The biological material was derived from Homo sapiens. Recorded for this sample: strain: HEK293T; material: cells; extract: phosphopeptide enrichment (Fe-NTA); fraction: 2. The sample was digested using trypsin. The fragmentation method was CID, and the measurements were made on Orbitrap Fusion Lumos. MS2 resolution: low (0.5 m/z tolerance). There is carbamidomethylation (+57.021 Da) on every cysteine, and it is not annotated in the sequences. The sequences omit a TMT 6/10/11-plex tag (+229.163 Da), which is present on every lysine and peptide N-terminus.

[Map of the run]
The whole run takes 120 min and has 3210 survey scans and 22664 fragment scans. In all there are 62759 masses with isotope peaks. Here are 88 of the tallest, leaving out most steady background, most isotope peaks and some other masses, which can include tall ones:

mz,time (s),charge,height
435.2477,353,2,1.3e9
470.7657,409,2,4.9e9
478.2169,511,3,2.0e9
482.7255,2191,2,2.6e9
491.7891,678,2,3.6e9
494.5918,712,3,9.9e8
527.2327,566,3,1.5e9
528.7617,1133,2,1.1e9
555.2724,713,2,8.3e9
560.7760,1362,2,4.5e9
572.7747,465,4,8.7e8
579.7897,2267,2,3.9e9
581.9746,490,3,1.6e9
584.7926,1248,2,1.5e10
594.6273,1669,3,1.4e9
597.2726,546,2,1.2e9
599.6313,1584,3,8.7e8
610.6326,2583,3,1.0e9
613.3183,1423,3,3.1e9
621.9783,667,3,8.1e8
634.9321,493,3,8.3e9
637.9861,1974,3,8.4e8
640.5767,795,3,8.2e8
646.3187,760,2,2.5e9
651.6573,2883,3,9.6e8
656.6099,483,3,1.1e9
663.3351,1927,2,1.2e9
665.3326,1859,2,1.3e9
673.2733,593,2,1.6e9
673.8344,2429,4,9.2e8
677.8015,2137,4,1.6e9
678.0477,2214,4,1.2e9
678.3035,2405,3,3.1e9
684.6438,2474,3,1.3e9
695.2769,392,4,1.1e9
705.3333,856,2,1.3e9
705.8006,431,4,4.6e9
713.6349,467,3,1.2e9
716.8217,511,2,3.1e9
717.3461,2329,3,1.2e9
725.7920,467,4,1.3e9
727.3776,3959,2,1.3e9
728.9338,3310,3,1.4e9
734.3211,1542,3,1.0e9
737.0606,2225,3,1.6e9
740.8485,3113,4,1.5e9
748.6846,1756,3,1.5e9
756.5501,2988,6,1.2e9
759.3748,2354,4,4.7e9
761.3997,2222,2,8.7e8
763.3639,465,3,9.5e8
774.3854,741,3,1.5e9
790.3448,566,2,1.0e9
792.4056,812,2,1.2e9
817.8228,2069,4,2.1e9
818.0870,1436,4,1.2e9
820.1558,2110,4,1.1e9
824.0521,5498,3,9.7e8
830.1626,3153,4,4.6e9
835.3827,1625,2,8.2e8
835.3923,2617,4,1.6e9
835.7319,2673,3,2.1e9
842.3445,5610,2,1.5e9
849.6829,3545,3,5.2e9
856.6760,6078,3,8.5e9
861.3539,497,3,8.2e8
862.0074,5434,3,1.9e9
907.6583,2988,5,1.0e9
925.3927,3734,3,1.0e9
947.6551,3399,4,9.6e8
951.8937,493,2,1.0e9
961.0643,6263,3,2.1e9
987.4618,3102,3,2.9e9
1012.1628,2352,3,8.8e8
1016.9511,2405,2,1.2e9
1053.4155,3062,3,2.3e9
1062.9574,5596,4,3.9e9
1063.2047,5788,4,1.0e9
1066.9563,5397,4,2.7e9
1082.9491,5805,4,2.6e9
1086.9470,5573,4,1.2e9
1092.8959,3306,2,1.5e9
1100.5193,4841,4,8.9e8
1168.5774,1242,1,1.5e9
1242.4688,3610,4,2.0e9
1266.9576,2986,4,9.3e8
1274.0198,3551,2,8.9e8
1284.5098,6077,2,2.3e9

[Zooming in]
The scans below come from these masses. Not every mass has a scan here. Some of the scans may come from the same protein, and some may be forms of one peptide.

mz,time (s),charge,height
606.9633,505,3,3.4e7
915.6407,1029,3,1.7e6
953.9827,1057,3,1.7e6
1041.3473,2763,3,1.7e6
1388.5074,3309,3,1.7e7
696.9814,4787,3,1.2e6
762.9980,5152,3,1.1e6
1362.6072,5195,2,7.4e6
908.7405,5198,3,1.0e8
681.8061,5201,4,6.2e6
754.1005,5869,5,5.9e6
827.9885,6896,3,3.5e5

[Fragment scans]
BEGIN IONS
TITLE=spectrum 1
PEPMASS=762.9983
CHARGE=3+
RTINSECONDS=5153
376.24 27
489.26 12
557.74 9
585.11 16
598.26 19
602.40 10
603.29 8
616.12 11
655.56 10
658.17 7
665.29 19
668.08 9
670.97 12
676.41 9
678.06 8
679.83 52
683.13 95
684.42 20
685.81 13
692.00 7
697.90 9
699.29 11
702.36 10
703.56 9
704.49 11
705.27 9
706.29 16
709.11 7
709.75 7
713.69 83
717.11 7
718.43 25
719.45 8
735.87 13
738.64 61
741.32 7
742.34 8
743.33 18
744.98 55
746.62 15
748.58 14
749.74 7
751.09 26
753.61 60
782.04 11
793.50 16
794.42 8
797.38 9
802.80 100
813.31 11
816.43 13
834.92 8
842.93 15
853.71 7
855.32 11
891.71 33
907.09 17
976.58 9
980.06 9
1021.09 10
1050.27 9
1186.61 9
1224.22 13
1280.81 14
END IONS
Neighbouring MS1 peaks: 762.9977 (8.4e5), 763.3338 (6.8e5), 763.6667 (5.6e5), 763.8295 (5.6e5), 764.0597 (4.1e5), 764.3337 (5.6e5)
Peptide matches: {"ASPITNDGEDEFVPS[Phospho]DGLD": 0.90}
Fragment assignments: 557.74 (b9²⁺), 585.11 (y6-H3PO4), 598.26 (b4), 665.29 (y6-H2O), 670.97 (b11-H2O²⁺), 679.83 (b11²⁺), 683.13 (y6), 684.42 (y7-H3PO4), 699.29 (b5), 753.61 (b12²⁺), 802.80 (b13²⁺), 813.31 (b6), 1021.09 (b17²⁺)

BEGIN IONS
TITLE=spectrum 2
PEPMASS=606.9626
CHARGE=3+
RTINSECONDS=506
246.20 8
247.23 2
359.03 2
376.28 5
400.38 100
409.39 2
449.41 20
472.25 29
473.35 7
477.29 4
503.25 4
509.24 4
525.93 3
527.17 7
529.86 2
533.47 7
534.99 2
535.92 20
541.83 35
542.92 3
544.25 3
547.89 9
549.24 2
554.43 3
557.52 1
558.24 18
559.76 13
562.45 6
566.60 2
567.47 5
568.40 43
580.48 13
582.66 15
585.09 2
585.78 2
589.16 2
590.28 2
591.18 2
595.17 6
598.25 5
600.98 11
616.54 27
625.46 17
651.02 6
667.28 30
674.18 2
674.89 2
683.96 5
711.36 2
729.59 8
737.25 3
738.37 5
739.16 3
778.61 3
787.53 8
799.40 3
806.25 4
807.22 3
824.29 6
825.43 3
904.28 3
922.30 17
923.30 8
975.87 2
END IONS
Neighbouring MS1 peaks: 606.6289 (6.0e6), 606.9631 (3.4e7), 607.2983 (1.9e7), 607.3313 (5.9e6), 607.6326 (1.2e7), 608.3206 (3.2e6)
Peptide matches: {"EKT[Phospho]PATT[Phospho]PEAR": 0.50}
Fragment assignments: 246.20 (y2), 400.38 (b3-H3PO4²⁺), 472.25 (y4), 473.35 (y4 M+1), 503.25 (y9-H3PO4²⁺), 533.47 (b5²⁺), 534.99 (b6-H3PO4²⁺), 600.98 (parent-H2O³⁺), 625.46 (b7-H3PO4²⁺), 738.37 (b9-H3PO4²⁺), 787.53 (b9²⁺), 799.40 (b3-H3PO4), 922.30 (y8), 923.30 (y8 M+1)

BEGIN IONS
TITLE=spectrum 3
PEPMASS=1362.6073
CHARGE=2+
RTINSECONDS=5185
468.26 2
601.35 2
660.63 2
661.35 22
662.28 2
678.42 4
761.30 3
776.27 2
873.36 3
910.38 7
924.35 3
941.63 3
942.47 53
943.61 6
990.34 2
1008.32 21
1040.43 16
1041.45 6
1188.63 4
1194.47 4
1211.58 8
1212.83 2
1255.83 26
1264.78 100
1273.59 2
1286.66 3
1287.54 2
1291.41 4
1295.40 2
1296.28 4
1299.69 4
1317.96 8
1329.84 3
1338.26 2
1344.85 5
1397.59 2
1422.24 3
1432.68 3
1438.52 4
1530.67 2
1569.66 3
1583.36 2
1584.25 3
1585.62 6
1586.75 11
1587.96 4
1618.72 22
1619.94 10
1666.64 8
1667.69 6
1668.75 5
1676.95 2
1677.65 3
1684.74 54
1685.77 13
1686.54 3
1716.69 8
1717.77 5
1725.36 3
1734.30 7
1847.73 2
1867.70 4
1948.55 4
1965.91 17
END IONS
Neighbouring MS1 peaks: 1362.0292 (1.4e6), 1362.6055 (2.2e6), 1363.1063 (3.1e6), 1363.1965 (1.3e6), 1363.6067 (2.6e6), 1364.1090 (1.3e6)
Peptide matches: {"AS[Phospho]PITNDGEDEFVPS[Phospho]DGLDK": 0.98}
Fragment assignments: 468.26 (b2), 661.35 (y4), 662.28 (y4 M+1), 678.42 (b4), 761.30 (b5-H2O), 776.27 (y5), 910.38 (b7-H3PO4), 924.35 (y15-H3PO4²⁺), 942.47 (y7-H3PO4), 943.61 (y7-H3PO4 M+1), 990.34 (b7-H2O), 1008.32 (b7), 1040.43 (y7), 1188.63 (y9-H3PO4), 1194.47 (b9), 1211.58 (b10-H3PO4), 1286.66 (y9), 1287.54 (y9 M+1), 1291.41 (b10-H2O), 1397.59 (y10-H2O), 1432.68 (y11-H3PO4), 1438.52 (b11), 1530.67 (y11), 1585.62 (b12), 1586.75 (b13-H3PO4), 1618.72 (y13-H3PO4), 1666.64 (b13-H2O), 1684.74 (b13), 1685.77 (b13 M+1), 1716.69 (y13), 1717.77 (y13 M+1), 1847.73 (y15-H3PO4), 1965.91 (b16-H3PO4)

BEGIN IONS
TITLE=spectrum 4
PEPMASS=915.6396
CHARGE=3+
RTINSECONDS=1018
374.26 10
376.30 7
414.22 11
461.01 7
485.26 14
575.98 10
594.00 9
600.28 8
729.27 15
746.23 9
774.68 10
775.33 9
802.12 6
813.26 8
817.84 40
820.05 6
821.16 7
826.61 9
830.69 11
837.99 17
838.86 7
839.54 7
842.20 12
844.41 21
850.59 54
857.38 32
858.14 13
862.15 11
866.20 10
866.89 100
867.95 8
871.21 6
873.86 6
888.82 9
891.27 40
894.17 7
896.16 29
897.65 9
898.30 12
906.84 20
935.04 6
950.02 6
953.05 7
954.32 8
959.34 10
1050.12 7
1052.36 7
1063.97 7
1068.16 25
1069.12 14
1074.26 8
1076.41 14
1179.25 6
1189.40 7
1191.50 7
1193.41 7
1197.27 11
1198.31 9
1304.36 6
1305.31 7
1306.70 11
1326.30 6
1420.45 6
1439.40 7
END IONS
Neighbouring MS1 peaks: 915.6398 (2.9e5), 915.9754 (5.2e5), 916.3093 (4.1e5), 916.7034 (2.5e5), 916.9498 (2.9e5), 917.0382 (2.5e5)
Peptide matches: {"LAADEDDDDDDEEDDDEDDDDD": 0.99}
Fragment assignments: 414.22 (b2), 461.01 (y4-H2O), 485.26 (b3), 575.98 (y5-H2O), 594.00 (y5), 600.28 (b4), 729.27 (b5), 774.68 (b12²⁺), 820.05 (y7-H2O), 830.69 (b13-H2O²⁺ or b13-NH3²⁺), 837.99 (y7), 838.86 (y7 M+1), 844.41 (b6), 953.05 (y8), 954.32 (b15²⁺), 959.34 (b7), 1050.12 (y9-H2O), 1068.16 (y9), 1069.12 (y9 M+1), 1074.26 (b8), 1076.41 (b17²⁺), 1179.25 (y10-H2O), 1189.40 (b9), 1191.50 (b19²⁺), 1197.27 (y10), 1198.31 (y10 M+1), 1304.36 (b10), 1306.70 (b21²⁺), 1326.30 (y11)

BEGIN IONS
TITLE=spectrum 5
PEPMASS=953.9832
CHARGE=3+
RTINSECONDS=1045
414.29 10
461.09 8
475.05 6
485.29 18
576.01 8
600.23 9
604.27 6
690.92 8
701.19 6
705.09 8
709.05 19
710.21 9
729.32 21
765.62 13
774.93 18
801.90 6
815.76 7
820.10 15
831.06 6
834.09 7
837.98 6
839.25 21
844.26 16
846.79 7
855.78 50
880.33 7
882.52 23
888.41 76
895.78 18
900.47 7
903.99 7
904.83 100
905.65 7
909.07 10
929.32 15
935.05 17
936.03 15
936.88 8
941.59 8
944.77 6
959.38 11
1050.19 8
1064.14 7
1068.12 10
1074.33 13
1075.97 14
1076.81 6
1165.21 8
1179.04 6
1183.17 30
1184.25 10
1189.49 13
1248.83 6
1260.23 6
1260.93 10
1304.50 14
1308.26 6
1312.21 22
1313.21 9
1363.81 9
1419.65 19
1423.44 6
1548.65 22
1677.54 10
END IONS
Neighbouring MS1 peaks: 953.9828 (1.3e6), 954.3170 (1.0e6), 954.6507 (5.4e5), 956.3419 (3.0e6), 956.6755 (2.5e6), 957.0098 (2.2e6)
Compared with scan 4, the neutral mass is about 115.03 Da heavier. Recurring here: that scan's b4, b5, b6, b7, b8, b9, b10 and b12²⁺. Moved by the same mass, divided by the ion's charge: that scan's b19²⁺ to 1248.83 (b20²⁺ here), b21²⁺ to 1363.81 (b22²⁺ here), y5 to 709.05 (y6 here), y8 to 1068.12 (y9 here), y9 to 1183.17 (y10 here).
Peptide matches: {"LAADEDDDDDDEEDDDEDDDDDD": 0.99}
Fragment assignments: 414.29 (b2), 461.09 (y4-H2O), 485.29 (b3), 576.01 (y5-H2O), 600.23 (b4), 709.05 (y6), 729.32 (b5), 774.93 (b12²⁺), 820.10 (y7-H2O), 837.98 (y7), 839.25 (b13²⁺), 844.26 (b6), 935.05 (y8-H2O), 959.38 (b7), 1050.19 (y9-H2O), 1068.12 (y9), 1074.33 (b8), 1165.21 (y10-H2O), 1183.17 (y10), 1184.25 (y10 M+1), 1189.49 (b9), 1248.83 (b20²⁺), 1304.50 (b10), 1312.21 (y11), 1313.21 (y11 M+1), 1363.81 (b22²⁺), 1419.65 (b11), 1548.65 (b12), 1677.54 (b13)

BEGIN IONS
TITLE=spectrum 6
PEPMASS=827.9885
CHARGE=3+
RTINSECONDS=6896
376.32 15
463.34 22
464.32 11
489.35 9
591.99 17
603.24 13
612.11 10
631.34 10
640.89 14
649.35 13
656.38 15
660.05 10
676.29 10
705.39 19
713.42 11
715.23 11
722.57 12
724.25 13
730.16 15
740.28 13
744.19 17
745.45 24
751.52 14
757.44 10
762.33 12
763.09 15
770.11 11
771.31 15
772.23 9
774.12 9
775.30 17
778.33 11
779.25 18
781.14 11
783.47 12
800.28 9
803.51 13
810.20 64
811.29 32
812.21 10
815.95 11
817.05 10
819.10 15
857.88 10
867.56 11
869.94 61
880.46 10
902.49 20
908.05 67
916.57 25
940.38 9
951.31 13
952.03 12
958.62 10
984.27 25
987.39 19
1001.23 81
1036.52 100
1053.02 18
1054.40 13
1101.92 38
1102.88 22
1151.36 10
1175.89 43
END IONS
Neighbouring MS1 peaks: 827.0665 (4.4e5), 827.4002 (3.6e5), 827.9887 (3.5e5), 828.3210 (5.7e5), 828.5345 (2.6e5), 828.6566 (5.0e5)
Peptide matches: {"YFAES[Phospho]DEEEDDVDFAMFN": 0.60}
Fragment assignments: 656.38 (b9-H3PO4²⁺), 705.39 (b9²⁺), 740.28 (b4), 744.19 (y6), 763.09 (b10²⁺), 771.31 (b11-H3PO4²⁺), 869.94 (b12²⁺), 940.38 (y8-H2O), 952.03 (b14-H3PO4²⁺), 987.39 (b15-H3PO4²⁺), 1001.23 (b14²⁺), 1036.52 (b15²⁺), 1053.02 (b16-H3PO4²⁺), 1101.92 (b16²⁺), 1151.36 (b7), 1175.89 (b17²⁺)

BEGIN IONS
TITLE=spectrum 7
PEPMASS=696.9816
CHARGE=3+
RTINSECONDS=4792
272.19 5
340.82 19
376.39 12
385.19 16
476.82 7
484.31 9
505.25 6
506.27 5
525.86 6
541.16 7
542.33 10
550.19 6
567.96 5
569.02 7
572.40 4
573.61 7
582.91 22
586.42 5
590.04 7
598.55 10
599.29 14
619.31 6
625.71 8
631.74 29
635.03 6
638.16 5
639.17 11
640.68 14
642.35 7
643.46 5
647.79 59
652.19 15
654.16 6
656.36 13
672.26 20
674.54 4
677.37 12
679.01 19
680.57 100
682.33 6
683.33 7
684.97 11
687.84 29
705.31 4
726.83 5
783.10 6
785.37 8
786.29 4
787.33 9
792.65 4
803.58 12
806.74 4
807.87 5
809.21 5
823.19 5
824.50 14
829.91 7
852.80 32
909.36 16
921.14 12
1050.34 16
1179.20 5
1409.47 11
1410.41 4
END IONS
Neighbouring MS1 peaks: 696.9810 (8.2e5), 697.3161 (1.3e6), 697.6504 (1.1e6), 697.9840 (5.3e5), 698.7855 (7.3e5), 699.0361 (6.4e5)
Peptide matches: {"S[Phospho]ES[Phospho]DLEETEPVVIPR": 0.99}
Fragment assignments: 272.19 (y2), 340.82 (y6²⁺), 385.19 (y3), 484.31 (y4), 541.16 (b7-H3PO4²⁺), 631.74 (b8-H2O²⁺), 640.68 (b8²⁺), 656.36 (b9-H3PO4²⁺), 680.57 (y6), 803.58 (b11²⁺ or b12-H3PO4²⁺), 823.19 (b5-H3PO4), 852.80 (b12²⁺), 909.36 (b13²⁺ or b14-H3PO4²⁺), 921.14 (b5), 1050.34 (b6), 1179.20 (b7), 1409.47 (b9), 1410.41 (b9 M+1)

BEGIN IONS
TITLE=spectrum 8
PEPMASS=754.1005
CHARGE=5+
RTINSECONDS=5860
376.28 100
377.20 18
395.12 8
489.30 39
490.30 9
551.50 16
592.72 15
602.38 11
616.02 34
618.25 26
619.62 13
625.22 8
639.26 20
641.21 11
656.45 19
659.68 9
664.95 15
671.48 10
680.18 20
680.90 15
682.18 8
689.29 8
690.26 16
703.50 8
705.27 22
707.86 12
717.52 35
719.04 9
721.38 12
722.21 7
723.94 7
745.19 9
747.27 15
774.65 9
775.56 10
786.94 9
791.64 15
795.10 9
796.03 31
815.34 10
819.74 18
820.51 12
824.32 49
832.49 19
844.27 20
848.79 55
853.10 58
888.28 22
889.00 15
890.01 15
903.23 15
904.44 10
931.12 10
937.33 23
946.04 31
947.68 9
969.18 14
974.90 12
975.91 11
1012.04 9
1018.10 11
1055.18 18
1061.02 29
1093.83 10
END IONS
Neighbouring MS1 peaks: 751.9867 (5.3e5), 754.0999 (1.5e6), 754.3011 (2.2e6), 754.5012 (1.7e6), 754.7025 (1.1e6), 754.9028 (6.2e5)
Peptide matches: {"YTFDFS[Phospho]EEEDDDADDDDDDNNDLEELK": 0.80, "YT[Phospho]FDFSEEEDDDADDDDDDNNDLEELK": 0.15}
Localization is not certain.
Fragment assignments for the first candidate: 376.28 (y1), 377.20 (y1 M+1), 489.30 (y2), 490.30 (y2 M+1), 618.25 (y3), 641.21 (b3), 717.52 (y10²⁺), 747.27 (y4), 832.49 (y12²⁺), 888.28 (b13-H3PO4²⁺), 890.01 (y13²⁺), 903.23 (b5), 937.33 (b13²⁺), 946.04 (b14-H3PO4²⁺), 947.68 (y14²⁺), 1061.02 (b16-H3PO4²⁺)

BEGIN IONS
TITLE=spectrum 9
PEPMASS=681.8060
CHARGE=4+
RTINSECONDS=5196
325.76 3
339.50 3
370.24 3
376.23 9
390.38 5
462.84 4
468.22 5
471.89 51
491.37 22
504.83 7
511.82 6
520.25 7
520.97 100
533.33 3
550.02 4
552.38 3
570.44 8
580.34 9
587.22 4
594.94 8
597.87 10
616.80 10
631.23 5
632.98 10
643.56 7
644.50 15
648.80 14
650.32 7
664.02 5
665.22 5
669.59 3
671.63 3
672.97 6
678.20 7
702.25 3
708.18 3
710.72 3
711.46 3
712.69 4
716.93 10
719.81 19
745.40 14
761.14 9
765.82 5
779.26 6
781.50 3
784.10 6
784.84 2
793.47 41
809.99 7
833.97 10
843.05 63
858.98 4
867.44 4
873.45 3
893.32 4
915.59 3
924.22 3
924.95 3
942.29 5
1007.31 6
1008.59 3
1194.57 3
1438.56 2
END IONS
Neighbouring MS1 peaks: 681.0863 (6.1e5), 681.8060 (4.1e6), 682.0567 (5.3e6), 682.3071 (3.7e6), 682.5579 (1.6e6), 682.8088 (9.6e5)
Same neutral mass as scan 3, at another charge and at about the same time. The peaks in common include that scan's b2, b4, b7, b9 and b11.
Peptide matches: {"AS[Phospho]PITNDGEDEFVPS[Phospho]DGLDK": 0.99}
Fragment assignments: 370.24 (b2-H3PO4), 376.23 (y1), 468.22 (b2), 471.89 (y7-H3PO4²⁺), 491.37 (y2), 520.97 (y7²⁺), 570.44 (y8²⁺), 580.34 (b4-H3PO4), 594.94 (y9-H3PO4²⁺), 597.87 (b9²⁺), 678.20 (b4), 716.93 (y11-H3PO4²⁺), 719.81 (b11²⁺), 765.82 (y11²⁺), 779.26 (b5), 781.50 (y12-H3PO4²⁺), 793.47 (b12²⁺), 809.99 (y13-H3PO4²⁺), 833.97 (b13-H2O²⁺), 843.05 (b13²⁺), 858.98 (y13²⁺), 867.44 (y14-H3PO4²⁺), 893.32 (b6), 1008.59 (b7), 1194.57 (b9), 1438.56 (b11)

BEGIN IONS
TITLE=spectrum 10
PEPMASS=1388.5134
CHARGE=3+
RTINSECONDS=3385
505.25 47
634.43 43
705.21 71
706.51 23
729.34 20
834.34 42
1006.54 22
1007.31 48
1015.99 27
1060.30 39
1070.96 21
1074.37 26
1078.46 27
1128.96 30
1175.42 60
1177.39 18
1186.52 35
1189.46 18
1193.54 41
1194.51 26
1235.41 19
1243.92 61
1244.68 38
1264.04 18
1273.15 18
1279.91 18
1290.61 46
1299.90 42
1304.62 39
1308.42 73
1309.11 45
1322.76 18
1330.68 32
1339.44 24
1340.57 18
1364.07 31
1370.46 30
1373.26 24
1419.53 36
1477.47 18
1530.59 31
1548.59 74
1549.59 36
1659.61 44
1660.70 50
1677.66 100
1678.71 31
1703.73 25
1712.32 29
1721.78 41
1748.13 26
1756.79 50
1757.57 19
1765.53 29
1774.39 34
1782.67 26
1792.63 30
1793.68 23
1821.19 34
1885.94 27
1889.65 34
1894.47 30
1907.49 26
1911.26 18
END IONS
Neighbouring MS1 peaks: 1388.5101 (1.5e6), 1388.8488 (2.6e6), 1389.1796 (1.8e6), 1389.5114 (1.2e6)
Peptide matches: unassigned

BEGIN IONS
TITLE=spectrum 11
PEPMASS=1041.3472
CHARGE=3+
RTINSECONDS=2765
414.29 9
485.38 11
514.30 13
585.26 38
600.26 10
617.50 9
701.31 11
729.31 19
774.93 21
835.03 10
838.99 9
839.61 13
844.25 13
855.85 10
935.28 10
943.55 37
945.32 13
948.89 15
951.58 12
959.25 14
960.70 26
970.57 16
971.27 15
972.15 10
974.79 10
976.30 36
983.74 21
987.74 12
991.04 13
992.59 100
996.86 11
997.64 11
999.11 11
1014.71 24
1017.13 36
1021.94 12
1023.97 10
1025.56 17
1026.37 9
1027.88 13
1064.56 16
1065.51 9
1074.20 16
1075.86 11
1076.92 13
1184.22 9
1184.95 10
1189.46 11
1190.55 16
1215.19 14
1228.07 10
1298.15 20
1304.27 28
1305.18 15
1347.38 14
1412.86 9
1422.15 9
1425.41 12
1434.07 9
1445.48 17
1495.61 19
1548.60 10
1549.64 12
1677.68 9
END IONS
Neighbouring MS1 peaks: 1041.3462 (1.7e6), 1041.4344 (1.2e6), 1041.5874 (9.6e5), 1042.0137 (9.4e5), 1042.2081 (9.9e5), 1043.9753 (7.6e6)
Against scan 5, the neutral mass is about 262.09 Da heavier. Recurring here: scan 5's b7, b8, b9, b10, b12, b12²⁺, b13 and b13²⁺. Shifted by that mass: scan 5's y6 to 971.27 (y8 here).
Peptide matches: {"LAADEDDDDDDEEDDDEDDDDDDFD": 0.90}
Fragment assignments: 414.29 (b2), 485.38 (b3), 600.26 (b4), 729.31 (b5), 774.93 (b12²⁺), 839.61 (b13²⁺), 844.25 (b6), 945.32 (b15-H2O²⁺), 959.25 (b7), 971.27 (y8), 972.15 (y8 M+1), 1074.20 (b8), 1189.46 (b9), 1215.19 (y10), 1304.27 (b10), 1305.18 (b10 M+1), 1548.60 (b12), 1677.68 (b13)

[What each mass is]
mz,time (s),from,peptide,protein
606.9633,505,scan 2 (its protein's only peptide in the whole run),EKT[Phospho]PATT[Phospho]PEAR (uncertain),"THOC2, if the peptide is right (rests on one peptide)"
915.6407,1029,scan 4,LAADEDDDDDDEEDDDEDDDDD,NPM1
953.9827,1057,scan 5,LAADEDDDDDDEEDDDEDDDDDD,NPM1
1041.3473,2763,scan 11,LAADEDDDDDDEEDDDEDDDDDDFD,NPM1
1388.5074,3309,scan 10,unassigned,-
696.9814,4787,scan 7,S[Phospho]ES[Phospho]DLEETEPVVIPR,TOP2B
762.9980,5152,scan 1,ASPITNDGEDEFVPS[Phospho]DGLD,TOP2B
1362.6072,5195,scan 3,AS[Phospho]PITNDGEDEFVPS[Phospho]DGLDK,TOP2B
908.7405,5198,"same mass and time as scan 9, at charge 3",AS[Phospho]PITNDGEDEFVPS[Phospho]DGLDK,TOP2B
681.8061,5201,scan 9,AS[Phospho]PITNDGEDEFVPS[Phospho]DGLDK,TOP2B
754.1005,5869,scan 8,YTFDFS[Phospho]EEEDDDADDDDDDNNDLEELK (site uncertain),TOP2B
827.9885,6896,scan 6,YFAES[Phospho]DEEEDDVDFAMFN (uncertain),"TOP2B, if the peptide is right"

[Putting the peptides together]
- Scans 1, 3, 7, 8 and 9: 4 peptides of DNA topoisomerase 2-beta (TOP2B, Q02880). These scans cover residues 1342-1356, 1370-1396 and 1399-1418 of its 1626 residues. Scan 6 may belong here too.
- Scans 4, 5 and 11: 3 peptides of Nucleophosmin (NPM1, P06748). These scans cover residues 158-182 of its 294 residues.